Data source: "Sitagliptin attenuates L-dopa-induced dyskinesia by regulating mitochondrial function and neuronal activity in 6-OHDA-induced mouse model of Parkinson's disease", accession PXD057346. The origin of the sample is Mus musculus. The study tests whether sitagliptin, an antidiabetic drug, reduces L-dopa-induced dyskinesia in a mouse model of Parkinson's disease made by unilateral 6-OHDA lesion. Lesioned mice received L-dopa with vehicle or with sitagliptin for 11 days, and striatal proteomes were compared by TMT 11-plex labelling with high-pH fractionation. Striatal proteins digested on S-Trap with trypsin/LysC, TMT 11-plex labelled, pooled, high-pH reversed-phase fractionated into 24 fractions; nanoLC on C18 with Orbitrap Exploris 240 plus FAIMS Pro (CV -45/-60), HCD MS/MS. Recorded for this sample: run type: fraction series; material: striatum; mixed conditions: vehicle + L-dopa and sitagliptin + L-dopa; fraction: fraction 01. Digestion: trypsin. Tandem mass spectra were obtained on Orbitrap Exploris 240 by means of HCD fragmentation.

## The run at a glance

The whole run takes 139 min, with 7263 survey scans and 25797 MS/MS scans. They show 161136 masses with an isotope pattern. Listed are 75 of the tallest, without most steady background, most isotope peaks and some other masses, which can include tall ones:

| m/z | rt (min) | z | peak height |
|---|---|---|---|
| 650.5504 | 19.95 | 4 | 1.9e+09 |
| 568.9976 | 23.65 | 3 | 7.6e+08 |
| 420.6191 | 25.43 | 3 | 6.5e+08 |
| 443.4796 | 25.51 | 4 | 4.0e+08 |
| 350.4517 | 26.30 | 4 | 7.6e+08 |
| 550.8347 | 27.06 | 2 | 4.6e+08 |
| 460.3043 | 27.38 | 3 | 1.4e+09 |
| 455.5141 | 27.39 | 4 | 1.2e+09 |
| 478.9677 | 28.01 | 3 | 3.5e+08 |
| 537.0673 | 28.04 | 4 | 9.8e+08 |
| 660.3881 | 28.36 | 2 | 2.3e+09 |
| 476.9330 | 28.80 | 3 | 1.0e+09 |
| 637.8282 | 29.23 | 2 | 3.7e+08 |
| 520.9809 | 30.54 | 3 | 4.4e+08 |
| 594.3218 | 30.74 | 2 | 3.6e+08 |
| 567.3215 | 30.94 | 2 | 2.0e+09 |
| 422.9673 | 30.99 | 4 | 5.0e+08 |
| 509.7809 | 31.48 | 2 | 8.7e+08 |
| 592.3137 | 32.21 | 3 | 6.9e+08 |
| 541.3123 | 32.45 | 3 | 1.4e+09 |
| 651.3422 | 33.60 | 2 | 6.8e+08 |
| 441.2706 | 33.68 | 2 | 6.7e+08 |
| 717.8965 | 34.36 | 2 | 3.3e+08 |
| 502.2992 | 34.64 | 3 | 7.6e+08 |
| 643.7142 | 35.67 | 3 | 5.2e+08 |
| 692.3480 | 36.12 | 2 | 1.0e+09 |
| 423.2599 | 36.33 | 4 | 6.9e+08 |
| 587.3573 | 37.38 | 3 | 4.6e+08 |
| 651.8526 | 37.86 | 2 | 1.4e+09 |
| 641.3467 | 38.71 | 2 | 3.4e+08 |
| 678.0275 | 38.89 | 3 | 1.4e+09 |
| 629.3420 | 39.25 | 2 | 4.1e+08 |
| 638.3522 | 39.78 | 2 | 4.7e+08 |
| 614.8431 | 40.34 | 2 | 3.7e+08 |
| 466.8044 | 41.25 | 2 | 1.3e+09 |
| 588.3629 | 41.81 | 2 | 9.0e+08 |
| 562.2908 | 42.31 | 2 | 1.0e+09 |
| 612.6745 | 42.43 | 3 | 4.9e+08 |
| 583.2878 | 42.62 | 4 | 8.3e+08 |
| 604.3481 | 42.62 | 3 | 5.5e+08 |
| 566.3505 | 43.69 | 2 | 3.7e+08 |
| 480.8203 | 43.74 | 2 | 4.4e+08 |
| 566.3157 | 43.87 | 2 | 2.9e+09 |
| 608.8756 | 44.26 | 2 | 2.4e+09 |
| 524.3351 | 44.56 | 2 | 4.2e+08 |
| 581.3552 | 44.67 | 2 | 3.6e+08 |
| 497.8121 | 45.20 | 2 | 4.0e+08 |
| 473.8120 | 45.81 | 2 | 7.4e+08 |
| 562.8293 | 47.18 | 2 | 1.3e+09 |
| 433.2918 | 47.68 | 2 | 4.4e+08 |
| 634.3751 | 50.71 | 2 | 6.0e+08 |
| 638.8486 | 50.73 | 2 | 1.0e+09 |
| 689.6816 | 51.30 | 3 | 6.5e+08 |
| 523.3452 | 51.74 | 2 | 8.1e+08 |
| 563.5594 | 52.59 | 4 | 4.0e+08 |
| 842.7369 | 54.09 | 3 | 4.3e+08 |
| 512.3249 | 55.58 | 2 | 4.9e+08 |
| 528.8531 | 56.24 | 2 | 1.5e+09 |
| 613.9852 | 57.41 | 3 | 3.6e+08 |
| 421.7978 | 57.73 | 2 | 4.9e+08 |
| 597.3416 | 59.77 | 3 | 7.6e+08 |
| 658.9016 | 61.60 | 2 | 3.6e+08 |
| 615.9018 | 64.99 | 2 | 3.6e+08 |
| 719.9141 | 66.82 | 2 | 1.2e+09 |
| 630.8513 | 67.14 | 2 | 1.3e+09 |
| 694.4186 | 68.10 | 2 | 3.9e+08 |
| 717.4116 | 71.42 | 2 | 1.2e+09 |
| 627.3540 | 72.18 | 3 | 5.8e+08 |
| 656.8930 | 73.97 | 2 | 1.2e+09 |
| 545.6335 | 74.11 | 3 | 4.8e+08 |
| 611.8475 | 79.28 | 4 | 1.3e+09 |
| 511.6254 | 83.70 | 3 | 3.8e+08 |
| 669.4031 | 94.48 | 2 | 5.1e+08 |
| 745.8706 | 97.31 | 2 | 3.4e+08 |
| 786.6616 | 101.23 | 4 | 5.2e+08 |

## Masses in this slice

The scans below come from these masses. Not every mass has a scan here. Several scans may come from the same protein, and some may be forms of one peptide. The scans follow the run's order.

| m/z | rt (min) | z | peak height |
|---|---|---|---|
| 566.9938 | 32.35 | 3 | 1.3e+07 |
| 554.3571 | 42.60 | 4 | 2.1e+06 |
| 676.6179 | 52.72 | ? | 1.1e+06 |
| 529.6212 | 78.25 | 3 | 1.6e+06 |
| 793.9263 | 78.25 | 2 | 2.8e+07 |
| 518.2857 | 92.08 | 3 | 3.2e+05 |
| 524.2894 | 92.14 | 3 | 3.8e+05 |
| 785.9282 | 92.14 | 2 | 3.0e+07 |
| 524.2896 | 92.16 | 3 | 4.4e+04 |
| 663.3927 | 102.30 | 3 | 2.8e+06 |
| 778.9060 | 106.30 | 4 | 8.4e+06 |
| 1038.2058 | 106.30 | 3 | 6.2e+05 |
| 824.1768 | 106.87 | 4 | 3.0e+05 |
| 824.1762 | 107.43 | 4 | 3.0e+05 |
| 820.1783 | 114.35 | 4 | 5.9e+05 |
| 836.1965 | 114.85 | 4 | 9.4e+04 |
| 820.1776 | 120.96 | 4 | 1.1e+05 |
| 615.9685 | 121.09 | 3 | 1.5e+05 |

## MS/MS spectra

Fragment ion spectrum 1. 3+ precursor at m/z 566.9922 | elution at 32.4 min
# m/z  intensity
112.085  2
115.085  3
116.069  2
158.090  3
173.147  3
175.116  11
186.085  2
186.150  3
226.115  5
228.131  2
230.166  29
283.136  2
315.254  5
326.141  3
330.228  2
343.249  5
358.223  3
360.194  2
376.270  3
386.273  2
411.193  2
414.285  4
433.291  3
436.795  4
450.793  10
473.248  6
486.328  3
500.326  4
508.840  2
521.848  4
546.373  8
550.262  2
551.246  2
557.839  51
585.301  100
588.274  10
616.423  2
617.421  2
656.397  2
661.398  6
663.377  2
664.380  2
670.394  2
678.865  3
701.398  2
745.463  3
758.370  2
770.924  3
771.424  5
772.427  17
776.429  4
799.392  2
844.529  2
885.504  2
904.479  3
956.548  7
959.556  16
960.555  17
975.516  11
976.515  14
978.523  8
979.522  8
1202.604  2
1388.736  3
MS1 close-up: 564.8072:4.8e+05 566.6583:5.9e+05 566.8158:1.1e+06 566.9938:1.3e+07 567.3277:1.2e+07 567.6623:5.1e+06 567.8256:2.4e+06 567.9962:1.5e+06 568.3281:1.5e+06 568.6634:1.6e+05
Best candidate: [+229.1629]-IAK[+229.1629]EVDPQGQR
Conf.: 99%
Protein: Dynamin-1 (Dnm1, P39053)
Ions assigned: 175.12 -> y1 +R; 360.19 -> y3 +GQ; 585.30 -> y5 +PQ; 799.39 -> y7 +VD; 678.87 -> y10 2+ +AK[+229.1629]E; 343.25 -> b1 +[+229.1629]-I; 414.29 -> b2 +A; 386.27 -> b3 2+ +K[+229.1629]; 450.79 -> b4 2+ +E; 500.33 -> b5 2+ +V; 557.84 -> b6 2+ +D; 670.39 -> b8 2+ +PQ; 158.09 -> y1-NH3; 315.25 -> a1; 186.09 -> int(QG); 226.12 -> int(PQ); 283.14 -> int(PQG); 411.19 -> int(PQGQ); 701.40 -> int(K[+229.1629]EVD); 112.09 -> R-NH3 immonium; 230.17 -> cleaved tag

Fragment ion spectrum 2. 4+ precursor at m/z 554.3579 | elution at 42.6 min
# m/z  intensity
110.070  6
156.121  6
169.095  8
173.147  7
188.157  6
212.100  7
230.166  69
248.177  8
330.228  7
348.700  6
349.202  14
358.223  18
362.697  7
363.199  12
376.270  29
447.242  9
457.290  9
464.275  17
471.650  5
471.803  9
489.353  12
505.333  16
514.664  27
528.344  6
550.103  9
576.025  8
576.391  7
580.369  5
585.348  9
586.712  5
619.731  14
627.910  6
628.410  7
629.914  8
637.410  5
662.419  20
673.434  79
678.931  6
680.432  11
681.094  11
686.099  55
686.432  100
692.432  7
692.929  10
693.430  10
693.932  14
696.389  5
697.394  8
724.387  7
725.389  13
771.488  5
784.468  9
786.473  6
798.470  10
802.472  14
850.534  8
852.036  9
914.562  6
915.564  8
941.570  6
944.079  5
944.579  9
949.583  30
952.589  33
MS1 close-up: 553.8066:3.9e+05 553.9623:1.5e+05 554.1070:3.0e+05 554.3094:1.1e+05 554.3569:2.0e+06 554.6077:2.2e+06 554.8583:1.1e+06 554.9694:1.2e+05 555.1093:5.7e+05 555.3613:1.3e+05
Best candidate: [+229.1629]-QVQK[+229.1629]LK[+229.1629]EPSIK[+229.1629]
Conf.: 99%
Protein: a variant or close relative of Dynamin-1 (Dnm1, P39053)
Ions assigned: 376.27 -> y1 +K[+229.1629]; 489.35 -> y2 +I; 673.43 -> y4 +PS; 802.47 -> y5 +E; 580.37 -> y6 2+ +K[+229.1629]; 586.71 -> y9 3+ +QK[+229.1629]L; 619.73 -> y10 3+ +V; 358.22 -> b1 +[+229.1629]-Q; 457.29 -> b2 +V; 585.35 -> b3 +Q; 471.80 -> b4 2+ +K[+229.1629]; 528.34 -> b5 2+ +L; 471.65 -> b6 3+ +K[+229.1629]; 771.49 -> b7 2+ +E; 514.66 -> b7 3+; 576.03 -> b9 3+ +PS; 784.47 -> y5-H2O; 330.23 -> a1; 550.10 -> p-NH3 4+; 230.17 -> cleaved tag

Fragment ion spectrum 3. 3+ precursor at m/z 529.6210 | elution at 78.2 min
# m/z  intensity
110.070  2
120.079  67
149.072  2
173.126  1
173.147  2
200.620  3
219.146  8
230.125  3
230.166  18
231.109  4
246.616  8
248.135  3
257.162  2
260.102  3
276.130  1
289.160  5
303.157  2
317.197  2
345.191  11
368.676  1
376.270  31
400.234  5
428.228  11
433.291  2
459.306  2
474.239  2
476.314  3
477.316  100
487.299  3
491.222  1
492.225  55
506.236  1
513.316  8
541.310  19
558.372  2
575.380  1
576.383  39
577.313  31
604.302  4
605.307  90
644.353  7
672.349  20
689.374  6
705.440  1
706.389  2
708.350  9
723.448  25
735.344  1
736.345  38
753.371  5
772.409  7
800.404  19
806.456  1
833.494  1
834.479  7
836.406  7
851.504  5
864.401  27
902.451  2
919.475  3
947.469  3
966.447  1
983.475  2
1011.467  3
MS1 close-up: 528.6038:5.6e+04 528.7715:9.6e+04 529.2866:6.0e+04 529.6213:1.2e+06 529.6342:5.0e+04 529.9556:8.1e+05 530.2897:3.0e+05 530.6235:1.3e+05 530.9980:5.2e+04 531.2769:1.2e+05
Best candidate: [+229.1629]-DM[+15.9949]LMQFVTK[+229.1629]
Conf.: 99%
Protein: Dynamin-1 (Dnm1, P39053)
Ions assigned: 376.27 -> y1 +K[+229.1629]; 477.32 -> y2 +T; 576.38 -> y3 +V; 723.45 -> y4 +F; 851.50 -> y5 +Q; 345.19 -> b1 +[+229.1629]-D; 492.23 -> b2 +M[+15.9949]; 605.31 -> b3 +L; 736.35 -> b4 +M; 864.40 -> b5 +Q; 1011.47 -> b6 +F; 459.31 -> y2-H2O; 558.37 -> y3-H2O; 705.44 -> y4-H2O; 833.49 -> y5-H2O; 834.48 -> y5-NH3; 428.23 -> b2-CH4SO; 541.31 -> b3-CH4SO; 672.35 -> b4-CH4SO; 800.40 -> b5-CH4SO; 947.47 -> b6-CH4SO; 317.20 -> a1; 577.31 -> a3; 708.35 -> a4; 836.41 -> a5; 983.48 -> a6; 248.14 -> int(QF-CO); 260.10 -> int(MQ); 276.13 -> int(QF); 506.24 -> int(MQFV); 120.08 -> F immonium; 230.17 -> cleaved tag

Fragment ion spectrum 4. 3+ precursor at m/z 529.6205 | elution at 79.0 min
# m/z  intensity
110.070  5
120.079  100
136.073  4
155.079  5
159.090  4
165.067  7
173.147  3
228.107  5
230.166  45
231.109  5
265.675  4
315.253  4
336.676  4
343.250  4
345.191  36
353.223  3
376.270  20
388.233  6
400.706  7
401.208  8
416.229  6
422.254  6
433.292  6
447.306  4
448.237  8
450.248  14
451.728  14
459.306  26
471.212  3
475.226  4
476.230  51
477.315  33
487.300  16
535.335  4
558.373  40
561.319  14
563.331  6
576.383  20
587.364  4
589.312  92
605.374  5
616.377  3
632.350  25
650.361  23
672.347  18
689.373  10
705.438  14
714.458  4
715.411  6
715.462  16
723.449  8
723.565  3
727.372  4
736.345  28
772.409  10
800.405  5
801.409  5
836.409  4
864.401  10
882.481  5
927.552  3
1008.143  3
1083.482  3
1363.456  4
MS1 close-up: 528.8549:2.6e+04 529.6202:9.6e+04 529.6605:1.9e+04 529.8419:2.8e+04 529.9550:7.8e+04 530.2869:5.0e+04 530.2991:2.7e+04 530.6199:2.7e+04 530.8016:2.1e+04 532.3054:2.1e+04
The same precursor as scan 3. A modification may sit on another residue here, which would move the fragments between the two sites. Recurring here: that scan's b1, b4, b5, y1, y2, y3 and y4.
Best candidate: [+229.1629]-DMLM[+15.9949]QFVTK[+229.1629]
Conf.: 99%
Protein: Dynamin-1 (Dnm1, P39053)
Ions assigned: 376.27 -> y1 +K[+229.1629]; 477.32 -> y2 +T; 576.38 -> y3 +V; 723.45 -> y4 +F; 345.19 -> b1 +[+229.1629]-D; 476.23 -> b2 +M; 589.31 -> b3 +L; 736.35 -> b4 +M[+15.9949]; 864.40 -> b5 +Q; 459.31 -> y2-H2O; 558.37 -> y3-H2O; 705.44 -> y4-H2O; 353.22 -> y4-H2O 2+; 672.35 -> b4-CH4SO; 800.41 -> b5-CH4SO; 448.24 -> a2; 561.32 -> a3; 836.41 -> a5; 120.08 -> F immonium; 230.17 -> cleaved tag

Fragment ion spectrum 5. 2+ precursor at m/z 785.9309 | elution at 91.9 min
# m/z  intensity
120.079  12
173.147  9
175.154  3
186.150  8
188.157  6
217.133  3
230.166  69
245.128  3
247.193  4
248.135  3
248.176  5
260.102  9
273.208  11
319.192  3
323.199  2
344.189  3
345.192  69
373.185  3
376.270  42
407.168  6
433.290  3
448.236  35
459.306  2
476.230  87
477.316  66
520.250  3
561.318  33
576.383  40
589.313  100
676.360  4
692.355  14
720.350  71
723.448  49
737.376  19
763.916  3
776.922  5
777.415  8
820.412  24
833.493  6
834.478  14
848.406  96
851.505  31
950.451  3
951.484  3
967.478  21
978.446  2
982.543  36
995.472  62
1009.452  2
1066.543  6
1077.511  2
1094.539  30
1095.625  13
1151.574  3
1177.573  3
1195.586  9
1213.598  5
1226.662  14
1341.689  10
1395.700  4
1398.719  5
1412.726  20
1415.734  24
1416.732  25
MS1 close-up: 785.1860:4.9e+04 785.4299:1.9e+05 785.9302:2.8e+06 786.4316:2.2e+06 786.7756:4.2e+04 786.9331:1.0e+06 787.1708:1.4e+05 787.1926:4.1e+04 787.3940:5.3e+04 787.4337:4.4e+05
Compared with scan 4, this peptide measures about 15.99 Da lighter. Recurring here: scan 4's b1, b2, b3, y1, y2, y3 and y4. Shifted by that mass: scan 4's b4 to 720.35, b5 to 848.41.
Best candidate: [+229.1629]-DMLMQFVTK[+229.1629]
Conf.: 99%
Protein: Dynamin-1 (Dnm1, P39053)
Ions assigned: 376.27 -> y1 +K[+229.1629]; 477.32 -> y2 +T; 576.38 -> y3 +V; 723.45 -> y4 +F; 851.51 -> y5 +Q; 982.54 -> y6 +M; 1095.63 -> y7 +L; 1226.66 -> y8 +M; 345.19 -> b1 +[+229.1629]-D; 476.23 -> b2 +M; 589.31 -> b3 +L; 720.35 -> b4 +M; 848.41 -> b5 +Q; 995.47 -> b6 +F; 1094.54 -> b7 +V; 1195.59 -> b8 +T; 459.31 -> y2-H2O; 833.49 -> y5-H2O; 834.48 -> y5-NH3; 978.45 -> b6-NH3; 1077.51 -> b7-NH3; 1177.57 -> b8-H2O; 448.24 -> a2; 561.32 -> a3; 692.36 -> a4; 820.41 -> a5; 967.48 -> a6; 1066.54 -> a7; 776.92 -> p-H2O 2+; 777.42 -> p-NH3 2+; 217.13 -> int(ML-CO); 245.13 -> int(ML); 260.10 -> int(MQ); 373.19 -> int(LMQ); 407.17 -> int(MQF); 520.25 -> int(LMQF); 120.08 -> F immonium; 230.17 -> cleaved tag

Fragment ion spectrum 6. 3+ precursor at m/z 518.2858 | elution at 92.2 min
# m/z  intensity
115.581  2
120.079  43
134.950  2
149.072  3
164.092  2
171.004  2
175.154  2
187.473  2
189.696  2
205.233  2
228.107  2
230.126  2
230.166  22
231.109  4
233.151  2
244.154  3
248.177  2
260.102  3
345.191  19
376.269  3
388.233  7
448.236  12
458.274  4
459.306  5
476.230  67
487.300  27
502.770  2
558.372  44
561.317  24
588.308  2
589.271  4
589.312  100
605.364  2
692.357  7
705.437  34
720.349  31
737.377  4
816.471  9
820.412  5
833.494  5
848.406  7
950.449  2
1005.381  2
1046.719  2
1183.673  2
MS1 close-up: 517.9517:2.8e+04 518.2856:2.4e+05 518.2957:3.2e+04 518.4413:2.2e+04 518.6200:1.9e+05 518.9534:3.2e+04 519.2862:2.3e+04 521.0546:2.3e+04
Relative to scan 5, this peptide measures about 18.01 Da lighter. The peaks in common include scan 5's b1, b2, b3, b4, b5 and y1. Shifted by that mass: scan 5's y2 to 459.31, y3 to 558.37, y4 to 705.44, y5 to 833.49.
Best candidate: [+229.1629]-DMLMQFVT[-18.0106]K[+229.1629]
Conf.: 90%
Protein: Dynamin-1 (Dnm1, P39053)
Ions assigned: 376.27 -> y1 +K[+229.1629]; 459.31 -> y2 +T[-18.0106]; 558.37 -> y3 +V; 705.44 -> y4 +F; 833.49 -> y5 +Q; 345.19 -> b1 +[+229.1629]-D; 476.23 -> b2 +M; 589.31 -> b3 +L; 720.35 -> b4 +M; 848.41 -> b5 +Q; 816.47 -> y5-NH3; 448.24 -> a2; 561.32 -> a3; 692.36 -> a4; 820.41 -> a5; 260.10 -> int(MQ); 120.08 -> F immonium; 230.17 -> cleaved tag

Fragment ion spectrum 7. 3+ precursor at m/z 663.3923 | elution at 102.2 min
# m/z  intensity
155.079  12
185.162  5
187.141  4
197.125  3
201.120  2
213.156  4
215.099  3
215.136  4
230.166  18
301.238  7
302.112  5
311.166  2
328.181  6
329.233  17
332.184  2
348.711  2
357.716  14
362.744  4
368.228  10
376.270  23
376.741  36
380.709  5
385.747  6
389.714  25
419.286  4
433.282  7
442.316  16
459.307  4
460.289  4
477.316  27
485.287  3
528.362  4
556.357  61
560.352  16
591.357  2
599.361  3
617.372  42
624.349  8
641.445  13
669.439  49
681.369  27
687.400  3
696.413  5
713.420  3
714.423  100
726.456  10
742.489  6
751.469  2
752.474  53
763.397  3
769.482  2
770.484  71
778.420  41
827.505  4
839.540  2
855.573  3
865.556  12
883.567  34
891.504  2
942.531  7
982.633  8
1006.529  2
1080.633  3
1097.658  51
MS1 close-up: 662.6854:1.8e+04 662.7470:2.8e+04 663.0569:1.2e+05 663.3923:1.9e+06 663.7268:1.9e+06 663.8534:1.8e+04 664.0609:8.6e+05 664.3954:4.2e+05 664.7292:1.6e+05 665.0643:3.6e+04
Best candidate: [+229.1629]-VLNLTLVDLPGM[+15.9949]TK[+229.1629]
Conf.: 99%
Protein: Dynamin-1 (Dnm1, P39053)
Ions assigned: 376.27 -> y1 +K[+229.1629]; 477.32 -> y2 +T; 624.35 -> y3 +M[+15.9949]; 681.37 -> y4 +G; 778.42 -> y5 +P; 389.71 -> y5 2+; 891.50 -> y6 +L; 1006.53 -> y7 +D; 329.23 -> b1 +[+229.1629]-V; 442.32 -> b2 +L; 556.36 -> b3 +N; 669.44 -> b4 +L; 770.48 -> b5 +T; 883.57 -> b6 +L; 982.63 -> b7 +V; 1097.66 -> b8 +D; 459.31 -> y2-H2O; 460.29 -> y2-NH3; 560.35 -> y3-CH4SO; 617.37 -> y4-CH4SO; 332.18 -> y4-H2O 2+; 714.42 -> y5-CH4SO; 357.72 -> y5-CH4SO 2+; 380.71 -> y5-H2O 2+; 827.51 -> y6-CH4SO; 942.53 -> y7-CH4SO; 752.47 -> b5-H2O; 865.56 -> b6-H2O; 1080.63 -> b8-NH3; 301.24 -> a1; 528.36 -> a3; 641.45 -> a4; 742.49 -> a5; 855.57 -> a6; 155.08 -> int(PG); 185.16 -> int(LV-CO); 187.14 -> int(LT-CO); 197.13 -> int(LT-H2O); 213.16 -> int(LV); 215.10 -> int(VD); 215.14 -> int(LT); 302.11 -> int(PGM[+15.9949]); 328.18 -> int(LVD); 230.17 -> cleaved tag

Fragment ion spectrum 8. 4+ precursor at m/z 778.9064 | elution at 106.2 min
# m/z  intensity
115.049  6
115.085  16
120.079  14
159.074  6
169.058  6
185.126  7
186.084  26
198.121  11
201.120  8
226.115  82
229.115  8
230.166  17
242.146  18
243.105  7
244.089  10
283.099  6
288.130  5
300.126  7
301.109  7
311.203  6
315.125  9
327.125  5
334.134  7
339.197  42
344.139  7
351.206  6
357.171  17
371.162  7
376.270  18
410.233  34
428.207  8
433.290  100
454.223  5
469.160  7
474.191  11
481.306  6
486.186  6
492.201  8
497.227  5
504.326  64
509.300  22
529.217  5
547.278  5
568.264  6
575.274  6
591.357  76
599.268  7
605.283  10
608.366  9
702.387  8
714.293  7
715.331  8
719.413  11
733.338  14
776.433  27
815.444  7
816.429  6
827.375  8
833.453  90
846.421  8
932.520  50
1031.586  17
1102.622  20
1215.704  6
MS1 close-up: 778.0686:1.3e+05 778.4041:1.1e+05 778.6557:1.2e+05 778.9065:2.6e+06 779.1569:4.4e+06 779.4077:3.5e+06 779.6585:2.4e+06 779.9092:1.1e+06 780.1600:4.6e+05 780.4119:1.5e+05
Best candidate: LQDAFSAIGQNADLDLPQIAVVGGQSAGK[+229.1629]
Conf.: 99%
Protein: Dynamin-1 (Dnm1, P39053)
Ions assigned: 376.27 -> y1 +K[+229.1629]; 433.29 -> y2 +G; 504.33 -> y3 +A; 591.36 -> y4 +S; 719.41 -> y5 +Q; 776.43 -> y6 +G; 833.45 -> y7 +G; 932.52 -> y8 +V; 1031.59 -> y9 +V; 1102.62 -> y10 +A; 1215.70 -> y11 +I; 242.15 -> b2 +LQ; 357.17 -> b3 +D; 428.21 -> b4 +A; 575.27 -> b5 +F; 733.34 -> b7 +SA; 846.42 -> b8 +I; 702.39 -> y5-NH3; 351.21 -> y5-H2O 2+; 815.44 -> y7-H2O; 816.43 -> y7-NH3; 715.33 -> b7-H2O; 547.28 -> a5; 115.05 -> int(GG); 159.07 -> int(SA); 185.13 -> int(AI); 186.08 -> int(GQ); 198.12 -> int(PQ-CO); 201.12 -> int(DL-CO); 226.12 -> int(PQ); 229.12 -> int(DL); 243.11 -> int(QN); 244.09 -> int(QD); 300.13 -> int(GQN); 301.11 -> int(NAD); 315.13 -> int(QDA); 334.13 -> int(DAF); 339.20 -> int(LPQ); 344.14 -> int(DLD); 371.16 -> int(GQNA); 410.23 -> int(PQIA); 454.22 -> int(DLPQ); 509.30 -> int(PQIAV); 608.37 -> int(PQIAVV); 120.08 -> F immonium; 230.17 -> cleaved tag

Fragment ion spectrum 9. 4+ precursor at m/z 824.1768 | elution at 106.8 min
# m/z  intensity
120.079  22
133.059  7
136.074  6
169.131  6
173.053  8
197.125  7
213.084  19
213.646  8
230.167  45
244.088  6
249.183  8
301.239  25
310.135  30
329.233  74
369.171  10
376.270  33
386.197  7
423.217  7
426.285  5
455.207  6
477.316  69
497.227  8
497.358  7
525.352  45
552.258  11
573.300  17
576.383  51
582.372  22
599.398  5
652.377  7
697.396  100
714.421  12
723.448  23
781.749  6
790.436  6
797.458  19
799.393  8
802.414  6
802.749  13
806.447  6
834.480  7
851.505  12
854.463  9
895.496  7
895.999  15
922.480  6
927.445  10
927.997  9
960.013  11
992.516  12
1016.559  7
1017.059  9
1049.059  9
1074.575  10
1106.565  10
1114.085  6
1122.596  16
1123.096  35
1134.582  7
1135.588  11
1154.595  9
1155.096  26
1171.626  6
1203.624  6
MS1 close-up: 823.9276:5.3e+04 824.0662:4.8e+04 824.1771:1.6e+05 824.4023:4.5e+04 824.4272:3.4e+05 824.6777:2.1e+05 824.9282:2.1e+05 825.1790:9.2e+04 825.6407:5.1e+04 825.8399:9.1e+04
Relative to scan 3, this peptide measures about 1706.84 Da heavier. Shared peaks include scan 3's y1, y2, y3, y4 and y5.
Best candidate: [+229.1629]-VPVGDQPPDIEFQIRDM[+15.9949]LM[+15.9949]QFVTK[+229.1629]
Conf.: 90%
Protein: Dynamin-1 (Dnm1, P39053)
Ions assigned: 376.27 -> y1 +K[+229.1629]; 477.32 -> y2 +T; 576.38 -> y3 +V; 723.45 -> y4 +F; 851.51 -> y5 +Q; 329.23 -> b1 +[+229.1629]-V; 426.29 -> b2 +P; 525.35 -> b3 +V; 582.37 -> b4 +G; 697.40 -> b5 +D; 1134.58 -> b9; 834.48 -> y5-NH3; 301.24 -> a1; 497.36 -> a3; 169.13 -> int(PV-CO); 173.05 -> int(GD); 197.13 -> int(PV); 213.08 -> int(PD); 244.09 -> int(DQ); 310.14 -> int(PPD); 369.17 -> int(PVGD); 423.22 -> int(PPDI); 455.21 -> int(PDIE); 497.23 -> int(PVGDQ); 552.26 -> int(PPDIE); 120.08 -> F immonium; 230.17 -> cleaved tag

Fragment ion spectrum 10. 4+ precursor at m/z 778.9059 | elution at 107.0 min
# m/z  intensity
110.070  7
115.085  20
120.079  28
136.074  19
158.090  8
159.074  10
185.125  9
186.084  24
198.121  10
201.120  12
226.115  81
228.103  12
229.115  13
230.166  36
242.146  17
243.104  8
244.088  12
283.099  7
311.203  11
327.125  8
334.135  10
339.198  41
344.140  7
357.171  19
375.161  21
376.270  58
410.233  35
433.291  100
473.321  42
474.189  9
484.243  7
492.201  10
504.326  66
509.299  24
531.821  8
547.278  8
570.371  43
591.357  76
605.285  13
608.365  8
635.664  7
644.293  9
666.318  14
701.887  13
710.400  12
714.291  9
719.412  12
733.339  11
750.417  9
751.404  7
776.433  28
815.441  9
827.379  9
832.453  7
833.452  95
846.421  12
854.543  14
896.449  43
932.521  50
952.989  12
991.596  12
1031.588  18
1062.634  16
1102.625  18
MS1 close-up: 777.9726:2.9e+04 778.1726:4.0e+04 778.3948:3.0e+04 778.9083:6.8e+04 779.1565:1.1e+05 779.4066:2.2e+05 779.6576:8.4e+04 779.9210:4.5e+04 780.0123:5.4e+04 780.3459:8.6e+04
Same precursor as scan 8. Recurring here: that scan's y3, y4, y5, y6, y7, y8, y9 and y10.
Best candidate: LQDAFSAIGQNADLDLPQIAVVGGQSAGK[+229.1629]
Conf.: 99%
Protein: Dynamin-1 (Dnm1, P39053)
Ions assigned: 376.27 -> y1 +K[+229.1629]; 433.29 -> y2 +G; 504.33 -> y3 +A; 591.36 -> y4 +S; 719.41 -> y5 +Q; 776.43 -> y6 +G; 833.45 -> y7 +G; 932.52 -> y8 +V; 1031.59 -> y9 +V; 1102.63 -> y10 +A; 242.15 -> b2 +LQ; 357.17 -> b3 +D; 733.34 -> b7; 846.42 -> b8 +I; 815.44 -> y7-H2O; 644.29 -> b6-H2O; 158.09 -> int(GQ-CO); 159.07 -> int(SA); 185.13 -> int(AI); 186.08 -> int(GQ); 198.12 -> int(PQ-CO); 201.12 -> int(DL-CO); 226.12 -> int(PQ); 229.12 -> int(DL); 243.10 -> int(QN); 244.09 -> int(QD); 334.14 -> int(DAF); 339.20 -> int(LPQ); 344.14 -> int(DLD); 410.23 -> int(PQIA); 509.30 -> int(PQIAV); 608.37 -> int(PQIAVV); 120.08 -> F immonium; 230.17 -> cleaved tag

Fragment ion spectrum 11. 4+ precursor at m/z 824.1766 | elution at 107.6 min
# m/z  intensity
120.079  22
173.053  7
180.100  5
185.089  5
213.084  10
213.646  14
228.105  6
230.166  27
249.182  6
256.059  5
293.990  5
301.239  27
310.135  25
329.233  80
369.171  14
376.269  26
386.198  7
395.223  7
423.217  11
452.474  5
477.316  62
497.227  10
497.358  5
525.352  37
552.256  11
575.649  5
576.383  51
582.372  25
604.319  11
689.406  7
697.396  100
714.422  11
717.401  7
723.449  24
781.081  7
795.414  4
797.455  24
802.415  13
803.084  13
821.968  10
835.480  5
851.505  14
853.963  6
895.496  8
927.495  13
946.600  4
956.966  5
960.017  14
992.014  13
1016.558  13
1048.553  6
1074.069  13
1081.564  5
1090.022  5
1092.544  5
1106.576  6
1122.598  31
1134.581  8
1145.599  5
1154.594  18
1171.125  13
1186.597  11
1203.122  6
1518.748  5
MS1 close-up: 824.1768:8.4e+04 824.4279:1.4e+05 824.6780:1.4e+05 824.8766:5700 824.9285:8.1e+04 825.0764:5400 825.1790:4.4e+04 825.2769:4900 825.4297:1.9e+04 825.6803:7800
The same precursor as scan 9. Shared peaks include that scan's b4, b5, b9, y1, y2, y3, y4 and y5.
Best candidate: [+229.1629]-VPVGDQPPDIEFQIRDM[+15.9949]LM[+15.9949]QFVTK[+229.1629]
Conf.: 90%
Protein: Dynamin-1 (Dnm1, P39053)
Ions assigned: 376.27 -> y1 +K[+229.1629]; 477.32 -> y2 +T; 576.38 -> y3 +V; 723.45 -> y4 +F; 851.51 -> y5 +Q; 1186.60 -> y17 2+; 329.23 -> b1 +[+229.1629]-V; 525.35 -> b3 +PV; 582.37 -> b4 +G; 697.40 -> b5 +D; 1134.58 -> b9; 1154.59 -> y17-CH4SO 2+; 301.24 -> a1; 497.36 -> a3; 173.05 -> int(GD); 185.09 -> int(PD-CO); 213.08 -> int(PD); 310.14 -> int(PPD); 369.17 -> int(PVGD); 423.22 -> int(PPDI); 497.23 -> int(PVGDQ); 552.26 -> int(PPDIE); 120.08 -> F immonium; 230.17 -> cleaved tag

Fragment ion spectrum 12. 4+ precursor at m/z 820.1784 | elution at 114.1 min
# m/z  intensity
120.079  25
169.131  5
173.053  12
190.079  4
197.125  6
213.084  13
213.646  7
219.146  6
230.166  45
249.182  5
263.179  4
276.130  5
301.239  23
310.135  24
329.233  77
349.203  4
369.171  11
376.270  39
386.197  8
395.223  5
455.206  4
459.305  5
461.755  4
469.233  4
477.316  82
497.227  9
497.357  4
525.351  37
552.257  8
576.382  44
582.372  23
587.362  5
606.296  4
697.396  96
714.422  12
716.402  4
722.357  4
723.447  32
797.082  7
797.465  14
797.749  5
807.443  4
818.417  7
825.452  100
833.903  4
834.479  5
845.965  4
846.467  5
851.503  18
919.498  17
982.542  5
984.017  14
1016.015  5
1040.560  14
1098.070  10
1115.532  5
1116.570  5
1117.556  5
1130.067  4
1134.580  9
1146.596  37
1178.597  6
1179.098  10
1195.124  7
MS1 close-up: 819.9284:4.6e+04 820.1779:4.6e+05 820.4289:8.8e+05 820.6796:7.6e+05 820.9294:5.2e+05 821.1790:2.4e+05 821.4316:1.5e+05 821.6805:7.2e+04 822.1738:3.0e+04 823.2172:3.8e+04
Relative to scan 11, this peptide measures about 15.99 Da lighter. Recurring here: that scan's b4, b5, b9, y1, y2, y3, y4 and y5. Shifted by that mass, divided by the ion's charge: that scan's y17 2+ to 1178.60.
Best candidate: [+229.1629]-VPVGDQPPDIEFQIRDM[+15.9949]LMQFVTK[+229.1629]
Conf.: 90%
Runners-up: [+229.1629]-VPVGDQPPDIEFQIRDMLM[+15.9949]QFVTK[+229.1629], probability 5%
Protein: Dynamin-1 (Dnm1, P39053)
Ions assigned for the first candidate: 376.27 -> y1 +K[+229.1629]; 477.32 -> y2 +T; 576.38 -> y3 +V; 723.45 -> y4 +F; 851.50 -> y5 +Q; 982.54 -> y6 +M; 1016.02 -> y14 2+; 1130.07 -> y16 2+ +DI; 1178.60 -> y17 2+ +P; 818.42 -> y18 3+ +P; 329.23 -> b1 +[+229.1629]-V; 525.35 -> b3 +PV; 582.37 -> b4 +G; 697.40 -> b5 +D; 825.45 -> b6 +Q; 1134.58 -> b9 +PPD; 459.31 -> y2-H2O; 834.48 -> y5-NH3; 984.02 -> y14-CH4SO 2+; 1098.07 -> y16-CH4SO 2+; 1146.60 -> y17-CH4SO 2+; 807.44 -> b6-H2O; 1116.57 -> b9-H2O; 1117.56 -> b9-NH3; 301.24 -> a1; 497.36 -> a3; 169.13 -> int(PV-CO); 173.05 -> int(GD); 197.13 -> int(PV); 213.08 -> int(PD); 276.13 -> int(FQ); 310.14 -> int(PPD); 369.17 -> int(PVGD); 455.21 -> int(PDIE); 497.23 -> int(PVGDQ); 552.26 -> int(PPDIE); 120.08 -> F immonium; 230.17 -> cleaved tag; 1179.10 -> y17 2+ M+1

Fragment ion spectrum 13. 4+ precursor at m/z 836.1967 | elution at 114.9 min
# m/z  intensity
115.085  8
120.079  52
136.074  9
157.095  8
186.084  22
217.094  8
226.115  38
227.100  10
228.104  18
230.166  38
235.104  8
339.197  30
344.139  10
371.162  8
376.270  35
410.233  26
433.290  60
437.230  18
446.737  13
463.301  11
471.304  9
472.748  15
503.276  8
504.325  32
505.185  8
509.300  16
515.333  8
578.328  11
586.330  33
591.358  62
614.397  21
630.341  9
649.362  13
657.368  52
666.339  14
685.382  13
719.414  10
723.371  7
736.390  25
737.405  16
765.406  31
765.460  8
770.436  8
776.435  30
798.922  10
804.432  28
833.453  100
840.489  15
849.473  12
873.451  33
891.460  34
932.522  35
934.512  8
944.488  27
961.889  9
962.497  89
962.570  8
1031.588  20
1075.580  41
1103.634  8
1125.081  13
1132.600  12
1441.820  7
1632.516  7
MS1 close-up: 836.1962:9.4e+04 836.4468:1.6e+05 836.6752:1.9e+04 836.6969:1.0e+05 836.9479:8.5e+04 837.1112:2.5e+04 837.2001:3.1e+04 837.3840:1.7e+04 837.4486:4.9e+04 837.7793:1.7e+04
Against scan 8, this peptide measures about 229.16 Da heavier. Shared peaks include scan 8's y2, y3, y4, y5, y6, y7, y8 and y9. Moved by the same mass: scan 8's b2 to 471.30, b3 to 586.33, b4 to 657.37, b5 to 804.43, b7 to 962.50.
Best candidate: [+229.1629]-LQDAFSAIGQNADLDLPQIAVVGGQSAGK[+229.1629]
Conf.: 99%
Protein: Dynamin-1 (Dnm1, P39053)
Ions assigned: 376.27 -> y1 +K[+229.1629]; 433.29 -> y2 +G; 504.33 -> y3 +A; 591.36 -> y4 +S; 719.41 -> y5 +Q; 776.44 -> y6 +G; 833.45 -> y7 +G; 932.52 -> y8 +V; 1031.59 -> y9 +V; 471.30 -> b2 +[+229.1629]-LQ; 586.33 -> b3 +D; 657.37 -> b4 +A; 804.43 -> b5 +F; 891.46 -> b6 +S; 962.50 -> b7 +A; 1075.58 -> b8 +I; 1132.60 -> b9 +G; 1125.08 -> y21-H2O 2+; 873.45 -> b6-H2O; 944.49 -> b7-H2O; 157.10 -> int(VG); 186.08 -> int(GQ); 217.09 -> int(FS-H2O); 226.12 -> int(PQ); 235.10 -> int(FS); 339.20 -> int(LPQ); 344.14 -> int(DLD); 371.16 -> int(GQNA); 410.23 -> int(PQIA); 509.30 -> int(PQIAV); 120.08 -> F immonium; 230.17 -> cleaved tag

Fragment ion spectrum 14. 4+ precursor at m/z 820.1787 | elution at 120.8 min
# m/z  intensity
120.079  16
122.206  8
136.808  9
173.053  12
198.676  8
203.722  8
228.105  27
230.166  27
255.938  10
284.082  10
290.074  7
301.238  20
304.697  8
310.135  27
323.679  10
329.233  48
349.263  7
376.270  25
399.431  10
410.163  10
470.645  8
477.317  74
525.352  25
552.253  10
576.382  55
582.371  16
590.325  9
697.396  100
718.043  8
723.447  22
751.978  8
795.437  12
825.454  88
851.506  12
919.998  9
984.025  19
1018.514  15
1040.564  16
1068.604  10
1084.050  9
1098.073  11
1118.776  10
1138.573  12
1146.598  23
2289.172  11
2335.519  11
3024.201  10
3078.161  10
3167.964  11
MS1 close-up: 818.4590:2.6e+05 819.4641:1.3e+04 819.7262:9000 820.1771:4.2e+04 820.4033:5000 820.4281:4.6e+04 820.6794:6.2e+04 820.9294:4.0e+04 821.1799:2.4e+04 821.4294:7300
The same precursor as scan 12, but 7 min later. A modification may sit on another residue here, which would move the fragments between the two sites. Shared peaks include that scan's b4, b5, b6, y1, y2, y3, y4 and y5.
Best candidate: [+229.1629]-VPVGDQPPDIEFQIRDMLM[+15.9949]QFVTK[+229.1629]
Conf.: 80%
Runners-up: [+229.1629]-VPVGDQPPDIEFQIRDM[+15.9949]LMQFVTK[+229.1629], probability 10%
Protein: Dynamin-1 (Dnm1, P39053)
Ions assigned for the first candidate: 376.27 -> y1 +K[+229.1629]; 477.32 -> y2 +T; 576.38 -> y3 +V; 723.45 -> y4 +F; 851.51 -> y5 +Q; 329.23 -> b1 +[+229.1629]-V; 525.35 -> b3 +PV; 582.37 -> b4 +G; 697.40 -> b5 +D; 825.45 -> b6 +Q; 1018.51 -> b16 2+; 1084.05 -> b17 2+ +M; 301.24 -> a1; 173.05 -> int(GD); 310.14 -> int(PPD); 120.08 -> F immonium; 230.17 -> cleaved tag

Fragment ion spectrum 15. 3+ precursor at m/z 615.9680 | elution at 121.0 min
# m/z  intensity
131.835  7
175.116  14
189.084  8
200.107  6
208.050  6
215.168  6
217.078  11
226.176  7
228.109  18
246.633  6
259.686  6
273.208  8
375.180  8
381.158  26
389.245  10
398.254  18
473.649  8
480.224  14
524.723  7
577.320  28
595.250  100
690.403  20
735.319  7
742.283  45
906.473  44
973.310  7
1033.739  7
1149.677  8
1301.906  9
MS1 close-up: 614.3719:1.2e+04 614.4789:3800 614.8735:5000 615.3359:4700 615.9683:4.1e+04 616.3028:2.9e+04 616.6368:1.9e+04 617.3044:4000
Best candidate: [+229.1629]-C[+47.9847]VDM[+15.9949]VVSELTSTIR
Conf.: 90%
Protein: a variant or close relative of Dynamin-1 (Dnm1, P39053)
Ions assigned: 175.12 -> y1 +R; 389.25 -> y3 +TI; 577.32 -> y5 +TS; 690.40 -> y6 +L; 906.47 -> y8 +SE; 381.16 -> b1 +[+229.1629]-C[+47.9847]; 480.22 -> b2 +V; 595.25 -> b3 +D; 742.28 -> b4 +M[+15.9949]; 189.08 -> int(TS); 217.08 -> int(SE)

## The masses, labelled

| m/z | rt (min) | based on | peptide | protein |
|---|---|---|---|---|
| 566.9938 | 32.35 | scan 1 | [+229.1629]-IAK[+229.1629]EVDPQGQR | Dnm1 |
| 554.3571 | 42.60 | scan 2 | [+229.1629]-QVQK[+229.1629]LK[+229.1629]EPSIK[+229.1629] | a variant or close relative of Dnm1 |
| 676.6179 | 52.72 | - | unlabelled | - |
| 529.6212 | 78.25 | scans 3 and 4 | [+229.1629]-DM[+15.9949]LMQFVTK[+229.1629] | Dnm1 |
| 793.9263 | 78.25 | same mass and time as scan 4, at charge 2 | [+229.1629]-DMLM[+15.9949]QFVTK[+229.1629] | Dnm1 |
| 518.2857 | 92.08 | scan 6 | [+229.1629]-DMLMQFVT[-18.0106]K[+229.1629] | Dnm1 |
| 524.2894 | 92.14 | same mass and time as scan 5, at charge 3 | [+229.1629]-DMLMQFVTK[+229.1629] | Dnm1 |
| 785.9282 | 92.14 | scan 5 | [+229.1629]-DMLMQFVTK[+229.1629] | Dnm1 |
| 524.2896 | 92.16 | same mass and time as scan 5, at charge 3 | [+229.1629]-DMLMQFVTK[+229.1629] | Dnm1 |
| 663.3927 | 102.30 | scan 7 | [+229.1629]-VLNLTLVDLPGM[+15.9949]TK[+229.1629] | Dnm1 |
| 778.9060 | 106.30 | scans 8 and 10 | LQDAFSAIGQNADLDLPQIAVVGGQSAGK[+229.1629] | Dnm1 |
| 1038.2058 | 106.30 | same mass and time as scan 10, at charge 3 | LQDAFSAIGQNADLDLPQIAVVGGQSAGK[+229.1629] | Dnm1 |
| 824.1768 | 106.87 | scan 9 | [+229.1629]-VPVGDQPPDIEFQIRDM[+15.9949]LM[+15.9949]QFVTK[+229.1629] | Dnm1 |
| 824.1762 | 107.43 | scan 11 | [+229.1629]-VPVGDQPPDIEFQIRDM[+15.9949]LM[+15.9949]QFVTK[+229.1629] | Dnm1 |
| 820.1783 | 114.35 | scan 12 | [+229.1629]-VPVGDQPPDIEFQIRDM[+15.9949]LMQFVTK[+229.1629] (site uncertain) | Dnm1 |
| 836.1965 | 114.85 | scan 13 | [+229.1629]-LQDAFSAIGQNADLDLPQIAVVGGQSAGK[+229.1629] | Dnm1 |
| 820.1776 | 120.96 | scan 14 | [+229.1629]-VPVGDQPPDIEFQIRDMLM[+15.9949]QFVTK[+229.1629] (site uncertain) | Dnm1 |
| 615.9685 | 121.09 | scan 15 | [+229.1629]-C[+47.9847]VDM[+15.9949]VVSELTSTIR | a variant or close relative of Dnm1 |

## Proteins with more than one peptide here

- Scans 1, 2, 3, 4, 5, 6, 7, 8, 9, 10, 11, 12, 13, 14 and 15: 7 peptides of Dynamin-1 (Dnm1, P39053) or of its close relatives.